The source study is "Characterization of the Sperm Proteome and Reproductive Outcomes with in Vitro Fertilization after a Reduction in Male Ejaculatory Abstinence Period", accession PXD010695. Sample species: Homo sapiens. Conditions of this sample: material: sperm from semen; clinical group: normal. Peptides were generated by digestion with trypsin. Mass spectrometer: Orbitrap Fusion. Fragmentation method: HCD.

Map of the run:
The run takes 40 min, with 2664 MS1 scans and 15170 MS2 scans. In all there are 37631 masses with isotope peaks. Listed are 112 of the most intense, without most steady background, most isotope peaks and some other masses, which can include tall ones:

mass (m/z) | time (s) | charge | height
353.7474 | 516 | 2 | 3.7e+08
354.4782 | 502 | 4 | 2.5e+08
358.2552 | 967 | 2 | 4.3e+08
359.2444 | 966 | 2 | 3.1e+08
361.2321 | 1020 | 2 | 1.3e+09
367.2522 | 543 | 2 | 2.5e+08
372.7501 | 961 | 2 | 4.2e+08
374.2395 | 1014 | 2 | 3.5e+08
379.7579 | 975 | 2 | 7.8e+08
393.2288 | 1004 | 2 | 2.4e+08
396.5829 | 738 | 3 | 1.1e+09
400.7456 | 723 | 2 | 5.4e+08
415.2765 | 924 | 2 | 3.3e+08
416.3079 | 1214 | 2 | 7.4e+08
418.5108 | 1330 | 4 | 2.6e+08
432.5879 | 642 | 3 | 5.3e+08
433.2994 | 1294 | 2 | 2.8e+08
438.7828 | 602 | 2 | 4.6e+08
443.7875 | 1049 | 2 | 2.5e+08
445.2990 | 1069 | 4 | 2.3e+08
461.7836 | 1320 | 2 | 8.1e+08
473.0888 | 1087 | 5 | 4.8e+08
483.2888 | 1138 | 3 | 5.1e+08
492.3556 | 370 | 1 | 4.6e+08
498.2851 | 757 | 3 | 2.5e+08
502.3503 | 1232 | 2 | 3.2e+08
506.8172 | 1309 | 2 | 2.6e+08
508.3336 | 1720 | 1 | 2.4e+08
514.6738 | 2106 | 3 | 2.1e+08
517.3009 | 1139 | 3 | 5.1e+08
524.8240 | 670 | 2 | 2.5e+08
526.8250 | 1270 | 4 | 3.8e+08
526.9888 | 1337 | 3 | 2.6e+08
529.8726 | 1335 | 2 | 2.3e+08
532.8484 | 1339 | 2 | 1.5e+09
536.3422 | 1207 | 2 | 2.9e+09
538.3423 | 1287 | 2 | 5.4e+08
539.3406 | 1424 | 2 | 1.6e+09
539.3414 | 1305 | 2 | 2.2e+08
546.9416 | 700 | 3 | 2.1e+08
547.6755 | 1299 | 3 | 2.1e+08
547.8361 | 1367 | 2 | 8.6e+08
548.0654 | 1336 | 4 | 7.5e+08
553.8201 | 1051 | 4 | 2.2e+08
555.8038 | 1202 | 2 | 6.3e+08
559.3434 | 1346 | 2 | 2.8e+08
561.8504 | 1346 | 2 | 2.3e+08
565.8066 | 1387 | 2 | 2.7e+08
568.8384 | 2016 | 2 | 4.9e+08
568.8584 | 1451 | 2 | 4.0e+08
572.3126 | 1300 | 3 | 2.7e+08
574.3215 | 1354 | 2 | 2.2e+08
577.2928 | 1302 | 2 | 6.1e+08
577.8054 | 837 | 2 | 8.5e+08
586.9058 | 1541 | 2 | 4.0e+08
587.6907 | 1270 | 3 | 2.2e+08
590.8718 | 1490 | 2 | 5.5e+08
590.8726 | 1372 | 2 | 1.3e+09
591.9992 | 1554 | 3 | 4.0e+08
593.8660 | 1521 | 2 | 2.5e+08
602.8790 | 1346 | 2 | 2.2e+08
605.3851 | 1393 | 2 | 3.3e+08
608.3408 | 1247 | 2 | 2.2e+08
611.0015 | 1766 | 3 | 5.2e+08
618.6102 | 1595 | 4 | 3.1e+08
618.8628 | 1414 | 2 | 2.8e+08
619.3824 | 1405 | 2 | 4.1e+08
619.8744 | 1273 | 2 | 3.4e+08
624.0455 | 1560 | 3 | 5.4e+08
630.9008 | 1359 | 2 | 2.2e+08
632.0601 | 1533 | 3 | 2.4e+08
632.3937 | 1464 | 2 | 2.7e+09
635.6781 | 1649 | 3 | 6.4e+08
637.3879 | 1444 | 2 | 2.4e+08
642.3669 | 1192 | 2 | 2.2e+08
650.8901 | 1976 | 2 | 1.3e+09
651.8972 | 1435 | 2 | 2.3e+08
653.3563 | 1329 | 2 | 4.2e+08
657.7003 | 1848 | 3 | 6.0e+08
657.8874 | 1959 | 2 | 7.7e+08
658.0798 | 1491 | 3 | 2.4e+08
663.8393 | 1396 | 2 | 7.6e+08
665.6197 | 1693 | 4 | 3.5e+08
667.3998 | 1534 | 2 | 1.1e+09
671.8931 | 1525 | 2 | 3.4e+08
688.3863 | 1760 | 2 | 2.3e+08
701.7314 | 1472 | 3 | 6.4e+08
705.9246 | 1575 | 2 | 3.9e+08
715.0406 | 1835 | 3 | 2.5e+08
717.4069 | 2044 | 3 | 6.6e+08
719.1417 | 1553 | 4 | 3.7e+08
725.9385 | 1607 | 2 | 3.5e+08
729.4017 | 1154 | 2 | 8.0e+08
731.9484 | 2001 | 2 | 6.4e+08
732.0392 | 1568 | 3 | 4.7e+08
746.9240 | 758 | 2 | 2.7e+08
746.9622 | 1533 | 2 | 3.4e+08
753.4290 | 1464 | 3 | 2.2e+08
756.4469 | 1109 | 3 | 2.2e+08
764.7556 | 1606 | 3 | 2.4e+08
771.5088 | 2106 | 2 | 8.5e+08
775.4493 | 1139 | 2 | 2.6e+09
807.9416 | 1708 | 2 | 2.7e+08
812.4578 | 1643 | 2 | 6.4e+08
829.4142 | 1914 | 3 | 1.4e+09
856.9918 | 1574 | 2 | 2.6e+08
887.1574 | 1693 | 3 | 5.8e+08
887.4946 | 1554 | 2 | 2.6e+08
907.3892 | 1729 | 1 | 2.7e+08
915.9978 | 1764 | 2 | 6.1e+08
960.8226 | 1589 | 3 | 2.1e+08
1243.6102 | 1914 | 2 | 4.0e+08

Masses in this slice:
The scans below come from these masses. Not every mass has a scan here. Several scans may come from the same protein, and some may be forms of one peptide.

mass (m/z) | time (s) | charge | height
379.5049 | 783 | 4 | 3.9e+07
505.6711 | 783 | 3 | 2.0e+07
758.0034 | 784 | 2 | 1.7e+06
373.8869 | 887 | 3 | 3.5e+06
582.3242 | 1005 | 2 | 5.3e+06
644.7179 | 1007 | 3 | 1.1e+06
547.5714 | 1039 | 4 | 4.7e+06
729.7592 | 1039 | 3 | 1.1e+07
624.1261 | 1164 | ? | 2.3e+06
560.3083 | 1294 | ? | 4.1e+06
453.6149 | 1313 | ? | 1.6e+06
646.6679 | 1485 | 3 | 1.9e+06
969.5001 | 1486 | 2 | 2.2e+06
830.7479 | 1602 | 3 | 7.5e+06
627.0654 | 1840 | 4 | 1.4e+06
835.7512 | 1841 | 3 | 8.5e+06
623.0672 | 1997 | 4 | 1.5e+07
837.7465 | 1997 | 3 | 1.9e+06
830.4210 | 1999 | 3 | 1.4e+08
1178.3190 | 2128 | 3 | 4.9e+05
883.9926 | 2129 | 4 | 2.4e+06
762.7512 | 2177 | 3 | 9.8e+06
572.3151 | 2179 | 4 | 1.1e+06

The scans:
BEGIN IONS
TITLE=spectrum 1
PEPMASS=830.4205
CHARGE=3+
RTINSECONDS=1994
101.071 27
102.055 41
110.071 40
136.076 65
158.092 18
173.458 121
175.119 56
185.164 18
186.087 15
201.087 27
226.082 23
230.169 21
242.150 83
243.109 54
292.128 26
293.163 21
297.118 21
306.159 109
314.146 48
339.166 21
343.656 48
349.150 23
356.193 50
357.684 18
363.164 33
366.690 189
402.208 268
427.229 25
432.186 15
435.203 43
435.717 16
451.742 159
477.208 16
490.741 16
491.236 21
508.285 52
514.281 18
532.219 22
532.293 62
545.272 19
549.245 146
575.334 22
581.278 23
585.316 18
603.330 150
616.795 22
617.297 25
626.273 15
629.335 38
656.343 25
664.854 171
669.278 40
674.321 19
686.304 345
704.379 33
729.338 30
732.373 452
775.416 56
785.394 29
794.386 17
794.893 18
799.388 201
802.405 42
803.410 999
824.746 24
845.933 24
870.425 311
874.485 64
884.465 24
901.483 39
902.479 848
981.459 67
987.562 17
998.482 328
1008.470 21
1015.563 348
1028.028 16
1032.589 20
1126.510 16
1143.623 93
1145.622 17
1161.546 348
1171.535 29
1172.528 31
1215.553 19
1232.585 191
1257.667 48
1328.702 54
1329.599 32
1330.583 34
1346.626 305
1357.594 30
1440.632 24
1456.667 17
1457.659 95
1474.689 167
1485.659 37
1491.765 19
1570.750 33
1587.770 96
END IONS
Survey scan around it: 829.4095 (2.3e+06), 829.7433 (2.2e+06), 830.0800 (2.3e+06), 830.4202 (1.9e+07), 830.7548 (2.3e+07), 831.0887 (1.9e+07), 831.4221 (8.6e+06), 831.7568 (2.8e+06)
Suggested sequence: [TMT6plex]-GTGSAEAVLQNAYQAIHNEMR
Assignment confidence: 99%
Could also be: none
Explained peaks:
imm(Q)	101.071
imm(E)	102.055
imm(H)	110.071
imm(Y)	136.076
y1-NH3	158.092
y1	175.119
internal NA	186.087
internal AE	201.087
intact tag	230.169
internal LQ	242.150
internal QN	243.109
internal YQ	292.128
y2	306.159
internal QNA	314.146
y5++	343.656
internal NAY	349.150
internal LQN	356.193
internal AYQ	363.164
internal LQNA	427.229
y3	435.203
y7++	435.717
internal QNAY	477.208
y8-H2O++	490.741
y8-NH3++	491.236
b4-H2O	514.281
y4-NH3	532.219
b4	532.293
y4	549.245
a5	575.334
y9++	581.278
b5-H2O	585.316
b5	603.330
y10++	616.795
y10++ isotope	617.297
y5-NH3	669.278
y5	686.304
a6	704.379
y12-NH3++	729.338
b6	732.373
a7	775.416
b7-H2O	785.394
y13++	794.386
y13++ isotope	794.893
y6	799.388
b7	803.410
p-NH3+++	824.746
y7	870.425
a8	874.485
b8-H2O	884.465
b8	902.479
y8-NH3	981.459
a9	987.562
y8	998.482
b9	1015.563
b18++	1028.028
b10	1143.623
y9	1161.546
y10-NH3	1215.553
y10	1232.585
b11	1257.667
b12	1328.702
y11-NH3	1329.599
y11	1346.626
y12-H2O	1456.667
y12-NH3	1457.659
y12	1474.689
b13	1491.765
y13-NH3	1570.750
y13	1587.770

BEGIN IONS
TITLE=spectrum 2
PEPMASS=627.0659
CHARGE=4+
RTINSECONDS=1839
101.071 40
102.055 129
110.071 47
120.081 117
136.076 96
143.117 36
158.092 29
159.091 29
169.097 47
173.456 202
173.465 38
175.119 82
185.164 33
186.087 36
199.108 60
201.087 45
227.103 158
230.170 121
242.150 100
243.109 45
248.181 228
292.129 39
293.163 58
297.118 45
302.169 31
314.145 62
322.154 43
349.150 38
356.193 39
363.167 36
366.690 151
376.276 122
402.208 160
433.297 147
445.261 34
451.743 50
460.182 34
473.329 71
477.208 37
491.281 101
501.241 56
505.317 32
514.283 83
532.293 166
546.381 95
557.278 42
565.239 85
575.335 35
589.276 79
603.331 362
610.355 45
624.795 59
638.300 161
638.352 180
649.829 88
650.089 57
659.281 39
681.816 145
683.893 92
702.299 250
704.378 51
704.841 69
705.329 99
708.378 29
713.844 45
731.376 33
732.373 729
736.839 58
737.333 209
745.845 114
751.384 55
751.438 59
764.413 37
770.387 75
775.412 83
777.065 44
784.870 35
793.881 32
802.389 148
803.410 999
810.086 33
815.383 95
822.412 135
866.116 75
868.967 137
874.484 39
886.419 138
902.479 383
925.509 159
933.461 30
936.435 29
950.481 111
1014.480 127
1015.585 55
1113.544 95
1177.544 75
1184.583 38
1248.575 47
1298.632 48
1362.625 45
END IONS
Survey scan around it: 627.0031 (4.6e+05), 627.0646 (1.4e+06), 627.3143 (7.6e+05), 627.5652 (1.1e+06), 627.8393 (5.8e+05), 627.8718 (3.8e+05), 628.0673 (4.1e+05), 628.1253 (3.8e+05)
Against scan 1, the neutral mass is about 15.99 Da heavier. Shared peaks include scan 1's b4, b5, b6, b7, b8 and y1. Moved by the same mass: scan 1's y2 to 322.154, y4 to 565.239, y5 to 702.299, y6 to 815.383, y7 to 886.419.
Suggested sequence: [TMT6plex]-GTGSAEAVLQNAYQAIHNEM[Oxidation]R
Assignment confidence: 99%
Could also be: none
Explained peaks:
imm(Q)	101.071
imm(E)	102.055
imm(H)	110.071
imm(Y)	136.076
y1-NH3	158.092
y1	175.119
internal NA	186.087
internal AE	201.087
intact tag	230.170
internal LQ	242.150
internal QN	243.109
internal YQ	292.129
internal QNA	314.145
y2	322.154
internal NAY	349.150
internal LQN	356.193
internal AYQ	363.167
b3	445.261
internal QNAY	477.208
y4-CH4SO	501.241
b4-H2O	514.283
b4	532.293
y9-CH4SO++	557.278
y4	565.239
a5	575.335
y9++	589.276
b5	603.331
y10++	624.795
y5-CH4SO	638.300
y11++	681.816
y5	702.299
a6	704.378
y12-CH4SO++	713.844
b6	732.373
y12-H2O++	736.839
y12-NH3++	737.333
y12++	745.845
y6-CH4SO	751.384
y13-CH4SO++	770.387
a7	775.412
y13-NH3++	793.881
y13++	802.389
b7	803.410
y6	815.383
a8	874.484
y7	886.419
b8	902.479
y8-CH4SO	950.481
y8	1014.480
y9-CH4SO	1113.544
y9	1177.544
y10-CH4SO	1184.583
y10	1248.575
y11-CH4SO	1298.632
y11	1362.625

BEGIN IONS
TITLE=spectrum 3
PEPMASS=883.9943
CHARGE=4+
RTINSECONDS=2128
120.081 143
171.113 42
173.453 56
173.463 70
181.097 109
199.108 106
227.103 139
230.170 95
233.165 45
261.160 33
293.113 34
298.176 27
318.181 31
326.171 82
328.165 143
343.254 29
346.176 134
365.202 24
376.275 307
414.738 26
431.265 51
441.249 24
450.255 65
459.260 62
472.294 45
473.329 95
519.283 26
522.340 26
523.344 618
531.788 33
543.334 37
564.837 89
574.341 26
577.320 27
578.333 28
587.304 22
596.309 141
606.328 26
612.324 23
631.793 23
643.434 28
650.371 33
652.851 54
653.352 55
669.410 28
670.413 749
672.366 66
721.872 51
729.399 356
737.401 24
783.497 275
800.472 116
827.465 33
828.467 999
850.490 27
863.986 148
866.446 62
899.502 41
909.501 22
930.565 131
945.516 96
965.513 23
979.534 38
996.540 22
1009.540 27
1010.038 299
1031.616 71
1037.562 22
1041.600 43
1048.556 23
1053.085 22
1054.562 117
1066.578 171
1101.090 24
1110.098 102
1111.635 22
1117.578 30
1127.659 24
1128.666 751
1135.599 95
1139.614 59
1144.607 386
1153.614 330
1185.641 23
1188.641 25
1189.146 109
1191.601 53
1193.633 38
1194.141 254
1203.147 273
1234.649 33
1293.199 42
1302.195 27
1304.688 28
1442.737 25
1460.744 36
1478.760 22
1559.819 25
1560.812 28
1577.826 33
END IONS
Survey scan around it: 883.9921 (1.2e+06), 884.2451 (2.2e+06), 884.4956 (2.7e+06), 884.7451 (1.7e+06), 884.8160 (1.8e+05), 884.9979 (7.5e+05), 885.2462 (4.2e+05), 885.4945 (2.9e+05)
Suggested sequence: [TMT6plex]-LEAEGVPEVSEK[TMT6plex]YEISSVPTFLFFK[TMT6plex]
Assignment confidence: 99%
Could also be: none
Explained peaks:
imm(F)	120.081
internal PT-CO	171.113
internal PT-H2O	181.097
internal PT	199.108
internal PE	227.103
intact tag	230.170
internal FL-CO	233.165
internal FL	261.160
internal YE	293.113
internal VPT	298.176
internal VPE	326.171
internal PTF-H2O	328.165
b1	343.254
internal PTF	346.176
y1	376.275
internal PTFL	459.260
b2	472.294
y2	523.344
b3	543.334
y7++	564.837
internal SEK[TMT6plex]	574.341
internal PTFLF	606.328
internal EK[TMT6plex]Y	650.371
y3	670.413
b5	729.399
internal SEK[TMT6plex]Y	737.401
y4	783.497
a6	800.472
b6	828.467
b12++	863.986
internal PEVSEK[TMT6plex]	899.502
y5	930.565
b13++	945.516
b14++	1010.038
y6	1031.616
b8	1054.562
b15++	1066.578
b16-H2O++	1101.090
b16++	1110.098
y7-NH3	1111.635
y7	1128.666
b17-H2O++	1144.607
b18-H2O++	1194.141
b18++	1203.147
b20-H2O++	1293.199
b20++	1302.195

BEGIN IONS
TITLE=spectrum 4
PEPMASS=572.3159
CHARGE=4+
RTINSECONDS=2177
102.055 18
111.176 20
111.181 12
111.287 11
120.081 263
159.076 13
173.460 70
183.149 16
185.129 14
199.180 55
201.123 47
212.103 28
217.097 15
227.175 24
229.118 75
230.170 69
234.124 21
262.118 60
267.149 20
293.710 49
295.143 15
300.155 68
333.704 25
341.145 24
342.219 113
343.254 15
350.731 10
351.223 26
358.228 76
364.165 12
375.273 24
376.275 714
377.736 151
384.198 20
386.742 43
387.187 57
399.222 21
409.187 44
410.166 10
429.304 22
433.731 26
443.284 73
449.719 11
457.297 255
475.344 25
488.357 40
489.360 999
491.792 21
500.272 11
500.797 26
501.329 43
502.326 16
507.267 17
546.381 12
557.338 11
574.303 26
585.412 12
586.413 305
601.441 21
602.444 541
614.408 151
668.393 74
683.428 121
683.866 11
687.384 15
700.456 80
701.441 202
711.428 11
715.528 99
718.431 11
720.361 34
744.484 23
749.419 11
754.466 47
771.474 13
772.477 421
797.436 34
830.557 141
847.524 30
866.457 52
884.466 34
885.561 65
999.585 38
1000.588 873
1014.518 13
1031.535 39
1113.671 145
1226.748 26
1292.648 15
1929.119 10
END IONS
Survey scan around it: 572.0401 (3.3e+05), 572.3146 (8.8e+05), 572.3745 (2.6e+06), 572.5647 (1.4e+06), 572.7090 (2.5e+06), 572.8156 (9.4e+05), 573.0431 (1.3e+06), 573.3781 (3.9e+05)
Suggested sequence: [TMT6plex]-QVPNESFFNFFNPLK[TMT6plex]
Assignment confidence: 99%
Could also be: none
Explained peaks:
imm(E)	102.055
imm(F)	120.081
internal PN	212.103
intact tag	230.170
internal FN-CO	234.124
internal FN	262.118
internal FF-CO	267.149
y3++	293.710
internal FF	295.143
internal PNE	341.145
y4-NH3++	342.219
y4++	350.731
b1	358.228
y1	376.275
internal FFN	409.187
a2	429.304
b2	457.297
y2	489.360
y3	586.413
b4	668.393
y4-NH3	683.428
y4	700.456
b5	797.436
y5	847.524
b6-H2O	866.457
b6	884.466
b7-NH3	1014.518
b7	1031.535
b9	1292.648
Likely also present: [TMT6plex]-LGTLSALDILIK[TMT6plex] (3+, m/z 572.37): y3 602.444, b4 614.408, b5 701.441, y4 715.528, b6 772.477, y5 830.557, b7 885.561, b8 1000.588, b9 1113.671, b10 1226.748

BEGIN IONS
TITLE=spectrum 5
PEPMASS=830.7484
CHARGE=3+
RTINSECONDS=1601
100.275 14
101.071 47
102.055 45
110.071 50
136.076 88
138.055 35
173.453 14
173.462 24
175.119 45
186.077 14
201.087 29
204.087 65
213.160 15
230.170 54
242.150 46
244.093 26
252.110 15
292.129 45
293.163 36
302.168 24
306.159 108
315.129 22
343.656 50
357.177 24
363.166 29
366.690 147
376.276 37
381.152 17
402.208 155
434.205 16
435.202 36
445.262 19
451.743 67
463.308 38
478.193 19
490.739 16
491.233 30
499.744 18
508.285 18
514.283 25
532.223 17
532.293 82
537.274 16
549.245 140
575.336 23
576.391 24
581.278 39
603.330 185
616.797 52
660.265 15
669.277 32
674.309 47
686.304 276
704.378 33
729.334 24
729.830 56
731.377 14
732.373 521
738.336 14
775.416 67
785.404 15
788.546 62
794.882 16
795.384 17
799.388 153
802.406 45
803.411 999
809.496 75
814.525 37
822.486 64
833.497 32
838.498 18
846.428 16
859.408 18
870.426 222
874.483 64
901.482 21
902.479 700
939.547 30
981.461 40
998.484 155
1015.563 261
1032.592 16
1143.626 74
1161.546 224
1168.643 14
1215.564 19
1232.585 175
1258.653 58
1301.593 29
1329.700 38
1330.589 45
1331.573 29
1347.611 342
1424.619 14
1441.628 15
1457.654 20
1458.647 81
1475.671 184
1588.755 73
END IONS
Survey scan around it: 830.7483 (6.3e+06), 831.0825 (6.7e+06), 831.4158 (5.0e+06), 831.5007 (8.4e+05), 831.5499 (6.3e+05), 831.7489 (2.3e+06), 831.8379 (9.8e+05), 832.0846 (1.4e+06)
Compared with scan 1, this peptide measures about 0.98 Da heavier. The peaks in common include that scan's y5++, y6, y7, y8, y9, y9++, y10 and y10++. Moved by the same mass, divided by the ion's charge: scan 1's b11 to 1258.653, y11 to 1347.611, y12 to 1475.671, y13 to 1588.755, y13++ to 794.882.
Suggested sequence: [TMT6plex]-GTGSAEAVLQN[Deamidated]AYQAIHNEMR
Assignment confidence: 99%
Could also be: none
Explained peaks:
imm(Q)	101.071
imm(E)	102.055
imm(H)	110.071
imm(Y)	136.076
y1	175.119
internal AE	201.087
internal VL	213.160
intact tag	230.170
internal LQ	242.150
internal QN[Deamidated]	244.093
internal HN	252.110
internal YQ	292.129
y2	306.159
internal QN[Deamidated]A	315.129
y5++	343.656
internal LQN[Deamidated]	357.177
internal AYQ	363.166
internal HNE	381.152
internal AYQA	434.205
y3	435.202
b3	445.262
internal QN[Deamidated]AY	478.193
y8-H2O++	490.739
y8-NH3++	491.233
y8++	499.744
b4-H2O	514.283
y4-NH3	532.223
b4	532.293
y4	549.245
a5	575.336
y9++	581.278
b5	603.330
y10++	616.797
y5-NH3	669.277
y11++	674.309
y5	686.304
a6	704.378
y12-H2O++	729.334
y12-NH3++	729.830
b6	732.373
y12++	738.336
a7	775.416
b7-H2O	785.404
y13++	794.882
y13++ isotope	795.384
y6	799.388
b7	803.411
y7	870.426
a8	874.483
b8	902.479
y8-NH3	981.461
y8	998.484
b9	1015.563
b10	1143.626
y9	1161.546
y10-NH3	1215.564
y10	1232.585
b11	1258.653
y11-NH3	1330.589
y11	1347.611
y12-H2O	1457.654
y12-NH3	1458.647
y12	1475.671
y13	1588.755

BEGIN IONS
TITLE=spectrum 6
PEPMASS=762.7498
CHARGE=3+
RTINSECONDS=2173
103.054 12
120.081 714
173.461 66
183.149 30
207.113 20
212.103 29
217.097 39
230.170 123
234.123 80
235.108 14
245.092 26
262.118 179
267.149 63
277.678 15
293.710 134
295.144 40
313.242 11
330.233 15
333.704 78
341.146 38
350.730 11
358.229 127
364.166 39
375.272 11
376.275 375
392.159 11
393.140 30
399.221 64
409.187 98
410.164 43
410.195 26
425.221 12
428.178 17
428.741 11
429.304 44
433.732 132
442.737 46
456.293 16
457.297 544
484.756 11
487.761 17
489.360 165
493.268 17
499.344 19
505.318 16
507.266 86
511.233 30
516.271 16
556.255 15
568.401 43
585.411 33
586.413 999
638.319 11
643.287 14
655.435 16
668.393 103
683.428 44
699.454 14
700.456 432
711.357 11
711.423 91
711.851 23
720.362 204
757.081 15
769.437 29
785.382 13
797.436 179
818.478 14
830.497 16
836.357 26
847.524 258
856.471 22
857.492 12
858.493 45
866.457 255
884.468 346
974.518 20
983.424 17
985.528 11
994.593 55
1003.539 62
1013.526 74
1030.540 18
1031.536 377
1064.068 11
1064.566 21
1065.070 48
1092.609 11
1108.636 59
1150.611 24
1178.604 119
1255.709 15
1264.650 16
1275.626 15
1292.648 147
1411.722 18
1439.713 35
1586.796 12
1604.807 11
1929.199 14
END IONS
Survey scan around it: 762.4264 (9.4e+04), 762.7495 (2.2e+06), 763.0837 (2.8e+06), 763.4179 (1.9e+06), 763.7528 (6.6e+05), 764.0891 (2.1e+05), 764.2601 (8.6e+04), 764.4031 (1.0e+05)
Same neutral mass as scan 4, at another charge and at about the same time. Shared peaks include scan 4's b9, y1, y2, y3, y3++, y4, y4++ and y5.
Suggested sequence: [TMT6plex]-QVPNESFFNFFNPLK[TMT6plex]
Assignment confidence: 99%
Could also be: none
Explained peaks:
imm(F)	120.081
internal SF-CO	207.113
internal PN	212.103
internal SF-H2O	217.097
intact tag	230.170
internal FN-CO	234.123
internal SF	235.108
internal FN	262.118
internal FF-CO	267.149
y3++	293.710
internal FF	295.144
a1	330.233
internal PNE	341.146
y4++	350.730
b1	358.229
y1	376.275
internal FFN	409.187
internal PNES	428.178
a2	429.304
b2	457.297
y2	489.360
internal FFNF	556.255
y3-H2O	568.401
y3	586.413
b4	668.393
y4-NH3	683.428
y4	700.456
p-NH3+++	757.081
a5	769.437
b5	797.436
y5-NH3	830.497
y5	847.524
a6	856.471
b6-H2O	866.457
b6	884.468
y6	994.593
a7	1003.539
b7-H2O	1013.526
b7	1031.536
y7	1108.636
a8	1150.611
b8	1178.604
y8	1255.709
a9	1264.650
b9-NH3	1275.626
b9	1292.648
a10	1411.722
b10	1439.713
b11	1586.796

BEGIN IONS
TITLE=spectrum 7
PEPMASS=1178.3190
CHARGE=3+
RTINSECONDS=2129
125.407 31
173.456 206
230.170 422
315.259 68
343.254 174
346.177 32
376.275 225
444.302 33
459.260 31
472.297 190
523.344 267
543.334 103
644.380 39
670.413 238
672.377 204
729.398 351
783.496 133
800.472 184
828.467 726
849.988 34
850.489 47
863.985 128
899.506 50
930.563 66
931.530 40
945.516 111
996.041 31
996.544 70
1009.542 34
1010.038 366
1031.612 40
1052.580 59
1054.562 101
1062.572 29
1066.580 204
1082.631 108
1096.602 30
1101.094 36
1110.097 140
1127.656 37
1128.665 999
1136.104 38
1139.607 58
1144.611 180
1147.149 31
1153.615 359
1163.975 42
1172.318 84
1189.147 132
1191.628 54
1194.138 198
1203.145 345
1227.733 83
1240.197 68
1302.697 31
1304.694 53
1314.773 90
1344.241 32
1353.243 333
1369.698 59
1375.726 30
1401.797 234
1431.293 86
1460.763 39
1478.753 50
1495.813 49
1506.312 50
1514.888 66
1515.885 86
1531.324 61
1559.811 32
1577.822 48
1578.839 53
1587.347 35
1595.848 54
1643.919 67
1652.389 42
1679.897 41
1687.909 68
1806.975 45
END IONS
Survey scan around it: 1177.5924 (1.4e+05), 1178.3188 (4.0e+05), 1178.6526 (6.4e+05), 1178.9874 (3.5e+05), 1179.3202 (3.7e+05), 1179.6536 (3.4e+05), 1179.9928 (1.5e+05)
The same neutral mass as scan 3, in a different charge state and at about the same time. Recurring here: that scan's b18++, y1, y2, y3, y4, y5, y6 and y7.
Suggested sequence: [TMT6plex]-LEAEGVPEVSEK[TMT6plex]YEISSVPTFLFFK[TMT6plex]
Assignment confidence: 99%
Could also be: none
Explained peaks:
intact tag	230.170
a1	315.259
b1	343.254
internal PTF	346.177
y1	376.275
a2	444.302
internal PTFL	459.260
b2	472.297
y2	523.344
b3	543.334
a4	644.380
y3	670.413
b4	672.377
b5	729.398
y4	783.496
a6	800.472
b6	828.467
b12++	863.985
internal PEVSEK[TMT6plex]	899.506
y5	930.563
b13++	945.516
b14++	1010.038
y6	1031.612
b8	1054.562
b15++	1066.580
y14++	1082.631
b16-H2O++	1101.094
b16++	1110.097
y7	1128.665
b17-H2O++	1144.611
y15++	1147.149
p-H2O+++	1172.318
b18-H2O++	1194.138
b18++	1203.145
y8	1227.733
y17++	1240.197
y9	1314.773
y19-H2O++	1344.241
y19++	1353.243
b11	1369.698
b21++	1375.726
y10	1401.797
y21++	1431.293
y22++	1495.813
y11	1514.888
y11 isotope	1515.885
y23++	1531.324
y24-NH3++	1587.347
y24++	1595.848
y12	1643.919
y13	1806.975

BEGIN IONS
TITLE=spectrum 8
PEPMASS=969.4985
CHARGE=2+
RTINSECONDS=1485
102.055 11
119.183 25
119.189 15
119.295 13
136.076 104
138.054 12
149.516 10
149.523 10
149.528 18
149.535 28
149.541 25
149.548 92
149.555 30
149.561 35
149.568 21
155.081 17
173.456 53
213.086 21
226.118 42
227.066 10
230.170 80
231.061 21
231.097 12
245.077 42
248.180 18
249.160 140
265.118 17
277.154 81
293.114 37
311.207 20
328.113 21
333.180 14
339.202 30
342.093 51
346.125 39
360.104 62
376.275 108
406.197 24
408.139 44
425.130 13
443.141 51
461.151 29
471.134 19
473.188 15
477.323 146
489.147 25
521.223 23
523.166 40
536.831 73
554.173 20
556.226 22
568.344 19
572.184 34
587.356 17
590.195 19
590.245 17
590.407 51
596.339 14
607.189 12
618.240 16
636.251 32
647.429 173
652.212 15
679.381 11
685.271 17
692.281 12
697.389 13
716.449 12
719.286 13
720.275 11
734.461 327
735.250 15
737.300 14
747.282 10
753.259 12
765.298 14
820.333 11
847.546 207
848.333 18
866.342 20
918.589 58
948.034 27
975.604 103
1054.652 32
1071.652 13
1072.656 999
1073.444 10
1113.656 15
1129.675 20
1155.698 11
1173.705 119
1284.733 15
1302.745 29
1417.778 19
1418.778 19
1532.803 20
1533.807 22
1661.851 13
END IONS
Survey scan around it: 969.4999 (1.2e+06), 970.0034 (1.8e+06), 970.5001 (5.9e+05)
Suggested sequence: LYEDDETPGALSGLTK[TMT6plex]
Assignment confidence: 99%
Could also be: none
Explained peaks:
imm(E)	102.055
imm(Y)	136.076
internal PG	155.081
internal ET-H2O	213.086
internal PGA	226.118
internal ED-H2O	227.066
intact tag	230.170
internal DD	231.061
internal ET	231.097
internal ED	245.077
a2	249.160
internal YE-CO	265.118
b2	277.154
internal YE	293.114
internal DET-H2O	328.113
internal PGAL	339.202
internal EDD-H2O	342.093
internal DET	346.125
internal EDD	360.104
y1	376.275
b3	406.197
internal YED	408.139
internal DDET	461.151
y2	477.323
internal EDDE	489.147
b4	521.223
internal YEDD	523.166
y9++	536.831
y10++	587.356
y3	590.407
b5-H2O	618.240
b5	636.251
y4	647.429
y5-H2O	716.449
y5	734.461
a6	737.300
b6-H2O	747.282
b6	765.298
y6	847.546
b7-H2O	848.333
b7	866.342
y7	918.589
y8	975.604
y9-H2O	1054.652
y9	1072.656
b10-H2O	1073.444
y10-H2O	1155.698
y10	1173.705
y11-H2O	1284.733
y11	1302.745
y12	1417.778
y12 isotope	1418.778
y13	1532.803
y13 isotope	1533.807
y14	1661.851

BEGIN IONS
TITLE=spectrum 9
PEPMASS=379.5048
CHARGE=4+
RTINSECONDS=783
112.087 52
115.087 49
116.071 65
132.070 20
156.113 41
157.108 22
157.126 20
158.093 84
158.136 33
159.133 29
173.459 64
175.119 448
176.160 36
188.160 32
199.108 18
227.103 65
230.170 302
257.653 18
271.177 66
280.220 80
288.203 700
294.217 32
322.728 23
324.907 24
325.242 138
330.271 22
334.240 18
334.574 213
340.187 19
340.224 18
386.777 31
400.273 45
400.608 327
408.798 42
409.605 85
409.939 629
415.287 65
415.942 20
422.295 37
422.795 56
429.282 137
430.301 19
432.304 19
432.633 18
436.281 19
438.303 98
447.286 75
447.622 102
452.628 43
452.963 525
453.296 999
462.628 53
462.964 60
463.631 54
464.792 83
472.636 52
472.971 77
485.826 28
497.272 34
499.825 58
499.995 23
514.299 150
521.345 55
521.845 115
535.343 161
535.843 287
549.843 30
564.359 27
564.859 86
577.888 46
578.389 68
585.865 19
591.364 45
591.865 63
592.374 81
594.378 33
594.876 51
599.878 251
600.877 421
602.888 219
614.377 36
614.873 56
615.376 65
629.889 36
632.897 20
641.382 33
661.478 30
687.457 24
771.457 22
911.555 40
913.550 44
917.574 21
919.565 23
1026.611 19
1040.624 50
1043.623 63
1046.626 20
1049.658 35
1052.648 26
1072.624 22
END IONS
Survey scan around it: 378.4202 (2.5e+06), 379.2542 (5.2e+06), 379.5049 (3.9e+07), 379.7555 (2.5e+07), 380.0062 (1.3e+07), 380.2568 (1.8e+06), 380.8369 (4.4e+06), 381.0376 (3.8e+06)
Suggested sequence: [TMT6plex]-K[TMT6plex]GK[TMT6plex]PELR
Assignment confidence: 99%
Could also be: none
Explained peaks:
imm(R-NH3)	112.087
y1-H2O	157.108
y1-NH3	158.093
y1	175.119
intact tag	230.170
y4++	257.653
y2-NH3	271.177
y2	288.203
b1++	294.217
b2++	322.728
b3+++	334.574
internal PEL	340.187
b5+++	409.939
y5++	436.281
y6++	464.792
y4-NH3	497.272
y4	514.299
internal GK[TMT6plex]PE	641.382
y6-NH3	911.555

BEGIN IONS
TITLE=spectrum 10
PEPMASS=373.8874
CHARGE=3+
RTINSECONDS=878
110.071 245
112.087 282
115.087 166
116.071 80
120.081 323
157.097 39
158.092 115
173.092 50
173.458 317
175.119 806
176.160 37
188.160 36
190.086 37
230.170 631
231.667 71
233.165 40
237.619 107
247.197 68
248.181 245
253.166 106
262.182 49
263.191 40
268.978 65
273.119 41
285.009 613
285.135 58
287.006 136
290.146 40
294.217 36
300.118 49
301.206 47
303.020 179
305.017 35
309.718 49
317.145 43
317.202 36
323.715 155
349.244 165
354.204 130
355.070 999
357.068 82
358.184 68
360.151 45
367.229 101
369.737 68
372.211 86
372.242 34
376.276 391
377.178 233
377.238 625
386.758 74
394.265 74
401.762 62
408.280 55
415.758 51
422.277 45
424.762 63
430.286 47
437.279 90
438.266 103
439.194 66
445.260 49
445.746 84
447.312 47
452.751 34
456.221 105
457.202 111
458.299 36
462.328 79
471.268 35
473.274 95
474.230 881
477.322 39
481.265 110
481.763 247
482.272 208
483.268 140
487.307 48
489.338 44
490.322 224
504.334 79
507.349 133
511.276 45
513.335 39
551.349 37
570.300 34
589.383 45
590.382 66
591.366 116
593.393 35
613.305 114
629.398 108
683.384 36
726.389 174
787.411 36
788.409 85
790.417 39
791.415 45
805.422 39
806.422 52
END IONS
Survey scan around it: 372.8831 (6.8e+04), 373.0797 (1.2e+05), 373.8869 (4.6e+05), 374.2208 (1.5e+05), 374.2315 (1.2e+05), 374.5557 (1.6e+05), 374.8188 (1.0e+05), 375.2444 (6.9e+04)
Suggested sequence: [TMT6plex]-FIRPSDR
Assignment confidence: 50%
Could also be: [TMT6plex]-FLRPSDR (50%)
Leucine and isoleucine cannot be told apart here.
Explained peaks for the first candidate:
imm(R-NH3)	112.087
imm(F)	120.081
y1-NH3	158.092
y1	175.119
intact tag	230.170
y4++	237.619
y2-NH3	273.119
y2	290.146
internal PSD	300.118
b3++	323.715
a1	349.244
y3-NH3	360.151
y6++	372.211
b4++	372.242
y3	377.178
b1	377.238
b5++	415.758
y4-H2O	456.221
y4-NH3	457.202
a2	462.328
b6++	473.274
y4	474.230
b2	490.322
y5-NH3	613.305
b3-NH3	629.398
y6-NH3	726.389

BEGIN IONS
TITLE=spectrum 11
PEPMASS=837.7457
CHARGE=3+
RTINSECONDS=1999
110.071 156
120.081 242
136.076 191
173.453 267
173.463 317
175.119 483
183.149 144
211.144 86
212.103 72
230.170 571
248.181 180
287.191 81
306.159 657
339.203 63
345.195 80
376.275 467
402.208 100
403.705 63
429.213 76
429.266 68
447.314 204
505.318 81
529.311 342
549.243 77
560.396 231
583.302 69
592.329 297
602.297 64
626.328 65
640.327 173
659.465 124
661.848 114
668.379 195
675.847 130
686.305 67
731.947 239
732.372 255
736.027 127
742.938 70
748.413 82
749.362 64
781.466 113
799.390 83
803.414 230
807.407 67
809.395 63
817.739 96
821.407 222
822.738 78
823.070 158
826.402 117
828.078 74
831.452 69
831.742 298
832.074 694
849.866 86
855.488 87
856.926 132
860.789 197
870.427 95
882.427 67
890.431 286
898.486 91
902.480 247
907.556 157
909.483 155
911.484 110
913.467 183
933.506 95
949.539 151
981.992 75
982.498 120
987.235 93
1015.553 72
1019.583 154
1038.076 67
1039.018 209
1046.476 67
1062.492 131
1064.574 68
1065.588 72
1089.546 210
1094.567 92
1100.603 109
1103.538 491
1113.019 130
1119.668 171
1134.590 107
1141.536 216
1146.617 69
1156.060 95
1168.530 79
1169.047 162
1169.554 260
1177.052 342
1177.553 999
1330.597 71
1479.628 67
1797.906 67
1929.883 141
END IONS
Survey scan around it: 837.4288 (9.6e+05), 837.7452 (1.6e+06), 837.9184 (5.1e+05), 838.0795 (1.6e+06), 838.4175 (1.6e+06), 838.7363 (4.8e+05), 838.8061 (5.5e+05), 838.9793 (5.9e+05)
Suggested sequence: unassigned

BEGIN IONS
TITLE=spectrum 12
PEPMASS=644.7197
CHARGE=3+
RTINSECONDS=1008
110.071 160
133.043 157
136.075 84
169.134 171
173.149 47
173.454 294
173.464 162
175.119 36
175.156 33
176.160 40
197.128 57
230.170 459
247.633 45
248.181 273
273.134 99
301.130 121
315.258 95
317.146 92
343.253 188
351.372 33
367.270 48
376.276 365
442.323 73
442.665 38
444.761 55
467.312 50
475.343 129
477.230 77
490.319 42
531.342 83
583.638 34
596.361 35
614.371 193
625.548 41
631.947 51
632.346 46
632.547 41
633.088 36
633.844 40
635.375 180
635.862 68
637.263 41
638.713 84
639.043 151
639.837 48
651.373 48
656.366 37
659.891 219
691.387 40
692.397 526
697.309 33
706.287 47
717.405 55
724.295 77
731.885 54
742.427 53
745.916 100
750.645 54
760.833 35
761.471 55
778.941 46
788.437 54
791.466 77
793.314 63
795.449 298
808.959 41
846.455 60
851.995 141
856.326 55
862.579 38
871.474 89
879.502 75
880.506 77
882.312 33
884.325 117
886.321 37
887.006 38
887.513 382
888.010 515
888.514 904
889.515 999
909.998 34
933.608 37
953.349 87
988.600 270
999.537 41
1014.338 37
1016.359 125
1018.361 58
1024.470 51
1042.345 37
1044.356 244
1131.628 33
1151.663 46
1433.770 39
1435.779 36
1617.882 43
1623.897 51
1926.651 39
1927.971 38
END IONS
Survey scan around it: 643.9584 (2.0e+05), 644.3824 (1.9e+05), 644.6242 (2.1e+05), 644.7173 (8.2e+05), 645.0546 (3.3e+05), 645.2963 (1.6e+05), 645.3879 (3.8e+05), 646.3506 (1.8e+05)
Suggested sequence: [TMT6plex]-IVGDQEQAEK[TMT6plex]K[TMT6plex]
Assignment confidence: 99%
Could also be: none
Explained peaks:
intact tag	230.170
a1	315.258
b1	343.253
y2++	367.270
y1	376.276
b2	442.323
y4++	467.312
y5++	531.342
b4-H2O	596.361
b4	614.371
p-H2O+++	638.713
p-NH3+++	639.043
y7-NH3++	651.373
y7++	659.891
y8++	717.405
b5	742.427
y9++	745.916
b10++	778.941
y10++	795.449
y3	862.579
b6	871.474
y4	933.608
b7	999.537

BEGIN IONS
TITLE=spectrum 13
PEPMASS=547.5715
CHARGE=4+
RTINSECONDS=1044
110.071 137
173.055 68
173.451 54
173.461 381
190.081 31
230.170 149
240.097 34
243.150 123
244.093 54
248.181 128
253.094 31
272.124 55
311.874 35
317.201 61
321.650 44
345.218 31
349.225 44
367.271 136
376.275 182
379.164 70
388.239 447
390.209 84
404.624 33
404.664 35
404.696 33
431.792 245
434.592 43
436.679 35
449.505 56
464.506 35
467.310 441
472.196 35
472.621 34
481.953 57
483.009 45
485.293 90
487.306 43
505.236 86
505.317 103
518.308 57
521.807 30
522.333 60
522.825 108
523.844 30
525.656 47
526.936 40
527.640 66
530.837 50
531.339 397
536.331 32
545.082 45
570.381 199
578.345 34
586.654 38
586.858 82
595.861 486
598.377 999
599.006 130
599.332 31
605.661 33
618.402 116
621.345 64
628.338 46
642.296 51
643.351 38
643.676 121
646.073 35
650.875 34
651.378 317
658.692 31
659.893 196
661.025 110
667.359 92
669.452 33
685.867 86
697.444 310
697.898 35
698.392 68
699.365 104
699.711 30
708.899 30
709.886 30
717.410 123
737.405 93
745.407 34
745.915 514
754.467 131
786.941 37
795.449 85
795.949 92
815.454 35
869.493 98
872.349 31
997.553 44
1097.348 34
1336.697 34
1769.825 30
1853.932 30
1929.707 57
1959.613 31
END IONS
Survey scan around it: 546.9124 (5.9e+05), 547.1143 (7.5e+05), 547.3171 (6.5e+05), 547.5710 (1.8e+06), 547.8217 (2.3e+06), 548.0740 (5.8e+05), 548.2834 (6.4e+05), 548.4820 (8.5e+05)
Compared with scan 12, the neutral mass is about 255.12 Da heavier. The peaks in common include that scan's y1, y2++, y4++, y5++, y7++, y8++, y9++ and y10++. Moved by the same mass: scan 12's b1 to 598.377 (b4 here), b2 to 697.444 (b5 here), b4 to 869.493 (b7 here), b5 to 997.553 (b8 here).
Suggested sequence: [TMT6plex]-SAPIVGDQEQAEK[TMT6plex]K[TMT6plex]
Assignment confidence: 99%
Could also be: none
Explained peaks:
internal GD	173.055
intact tag	230.170
internal DQ	244.093
internal VGD	272.124
y4+++	311.874
b1	317.201
y2++	367.271
y1	376.275
b2	388.239
y3++	431.792
y4++	467.310
b3	485.293
internal EK[TMT6plex]	487.306
y5-H2O++	522.333
y5-NH3++	522.825
y5++	531.339
a4	570.381
y6-H2O++	586.858
y6++	595.861
b4	598.377
y7-NH3++	651.378
y7++	659.893
a5	669.452
b5	697.444
y8++	717.410
y9-NH3++	737.405
y9++	745.915
b6	754.467
y10-NH3++	786.941
y10++	795.449
y10++ isotope	795.949
b7	869.493
b8	997.553

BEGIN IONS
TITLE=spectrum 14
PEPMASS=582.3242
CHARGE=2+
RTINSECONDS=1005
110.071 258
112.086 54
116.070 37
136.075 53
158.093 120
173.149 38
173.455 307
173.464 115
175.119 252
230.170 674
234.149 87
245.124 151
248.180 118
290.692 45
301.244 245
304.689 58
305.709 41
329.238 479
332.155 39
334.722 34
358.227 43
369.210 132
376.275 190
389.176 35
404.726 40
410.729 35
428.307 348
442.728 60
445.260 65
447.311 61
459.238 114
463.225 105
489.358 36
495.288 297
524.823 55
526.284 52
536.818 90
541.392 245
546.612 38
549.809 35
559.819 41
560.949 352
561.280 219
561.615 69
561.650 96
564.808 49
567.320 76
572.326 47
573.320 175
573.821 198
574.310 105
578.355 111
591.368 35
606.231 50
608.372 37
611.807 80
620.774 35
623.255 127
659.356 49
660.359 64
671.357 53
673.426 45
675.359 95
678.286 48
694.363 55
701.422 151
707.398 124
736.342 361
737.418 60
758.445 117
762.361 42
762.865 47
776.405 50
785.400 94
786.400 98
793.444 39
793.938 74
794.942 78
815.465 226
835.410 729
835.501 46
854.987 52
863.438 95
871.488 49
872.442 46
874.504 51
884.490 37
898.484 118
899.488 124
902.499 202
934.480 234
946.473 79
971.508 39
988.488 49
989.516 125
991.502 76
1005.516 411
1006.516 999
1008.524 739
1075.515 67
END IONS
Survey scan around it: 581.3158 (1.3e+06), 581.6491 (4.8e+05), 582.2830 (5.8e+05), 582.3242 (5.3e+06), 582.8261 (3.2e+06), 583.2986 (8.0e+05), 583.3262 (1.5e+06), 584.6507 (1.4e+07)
Suggested sequence: [TMT6plex]-VVLC[Carbamidomethyl]GGSSR
Assignment confidence: 99%
Could also be: none
Explained peaks:
imm(R-NH3)	112.086
y1-NH3	158.093
y1	175.119
intact tag	230.170
y2-NH3	245.124
a1	301.244
b1	329.238
y3-NH3	332.155
y4-NH3	389.176
b2	428.307
y5	463.225
b3	541.392
p-H2O++	573.320
p-H2O++ isotope	573.821
y6-NH3	606.231
y6	623.255
a4	673.426
b4	701.422
y7	736.342
b5	758.445
b6	815.465
y8	835.410
a7	874.504
b7-H2O	884.490
b7	902.499
b8-H2O	971.508
Likely also present: [TMT6plex]-NTPENLHEMAK[TMT6plex] (3+, m/z 581.31): y1 376.275, b2 445.260, y2 447.311, y3 578.355, b4 671.357, y4 707.398, b5 785.400, b6 898.484

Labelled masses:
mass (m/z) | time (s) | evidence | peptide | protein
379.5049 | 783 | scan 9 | [TMT6plex]-K[TMT6plex]GK[TMT6plex]PELR | RPL23
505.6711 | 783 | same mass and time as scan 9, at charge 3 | [TMT6plex]-K[TMT6plex]GK[TMT6plex]PELR | RPL23
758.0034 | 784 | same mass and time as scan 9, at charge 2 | [TMT6plex]-K[TMT6plex]GK[TMT6plex]PELR | RPL23
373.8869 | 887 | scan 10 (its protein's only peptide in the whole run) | [TMT6plex]-FIRPSDR (I or L uncertain) | LINC02694 (or a close relative) (rests on one peptide)
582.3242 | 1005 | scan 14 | [TMT6plex]-VVLC[Carbamidomethyl]GGSSR | HSPA14
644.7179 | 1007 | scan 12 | [TMT6plex]-IVGDQEQAEK[TMT6plex]K[TMT6plex] | AKAP3
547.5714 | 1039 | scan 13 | [TMT6plex]-SAPIVGDQEQAEK[TMT6plex]K[TMT6plex] | AKAP3
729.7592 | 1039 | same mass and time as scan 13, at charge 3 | [TMT6plex]-SAPIVGDQEQAEK[TMT6plex]K[TMT6plex] | AKAP3
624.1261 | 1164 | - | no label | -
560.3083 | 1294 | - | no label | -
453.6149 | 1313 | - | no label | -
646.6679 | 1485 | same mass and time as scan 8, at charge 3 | LYEDDETPGALSGLTK[TMT6plex] | AKAP3
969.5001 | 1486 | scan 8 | LYEDDETPGALSGLTK[TMT6plex] | AKAP3
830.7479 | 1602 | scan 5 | [TMT6plex]-GTGSAEAVLQN[Deamidated]AYQAIHNEMR | AKAP3
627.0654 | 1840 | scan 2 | [TMT6plex]-GTGSAEAVLQNAYQAIHNEM[Oxidation]R | AKAP3
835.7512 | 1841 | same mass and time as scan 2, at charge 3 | [TMT6plex]-GTGSAEAVLQNAYQAIHNEM[Oxidation]R | AKAP3
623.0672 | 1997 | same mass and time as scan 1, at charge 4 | [TMT6plex]-GTGSAEAVLQNAYQAIHNEMR | AKAP3
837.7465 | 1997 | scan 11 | no label | -
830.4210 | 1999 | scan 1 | [TMT6plex]-GTGSAEAVLQNAYQAIHNEMR | AKAP3
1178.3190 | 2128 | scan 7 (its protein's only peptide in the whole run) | [TMT6plex]-LEAEGVPEVSEK[TMT6plex]YEISSVPTFLFFK[TMT6plex] | GLRX3 (rests on one peptide)
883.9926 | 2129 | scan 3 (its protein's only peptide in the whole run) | [TMT6plex]-LEAEGVPEVSEK[TMT6plex]YEISSVPTFLFFK[TMT6plex] | GLRX3 (rests on one peptide)
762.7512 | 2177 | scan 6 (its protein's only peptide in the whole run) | [TMT6plex]-QVPNESFFNFFNPLK[TMT6plex] | NAP1L4 (rests on one peptide)
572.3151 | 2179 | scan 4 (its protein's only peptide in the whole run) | [TMT6plex]-QVPNESFFNFFNPLK[TMT6plex] | NAP1L4 (rests on one peptide)

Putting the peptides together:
- Scans 1, 2, 5, 8, 12 and 13: 4 peptides of A-kinase anchor protein 3 (AKAP3, O75969). These scans cover residues 575-588, 640-655 and 722-742 of its 853 residues.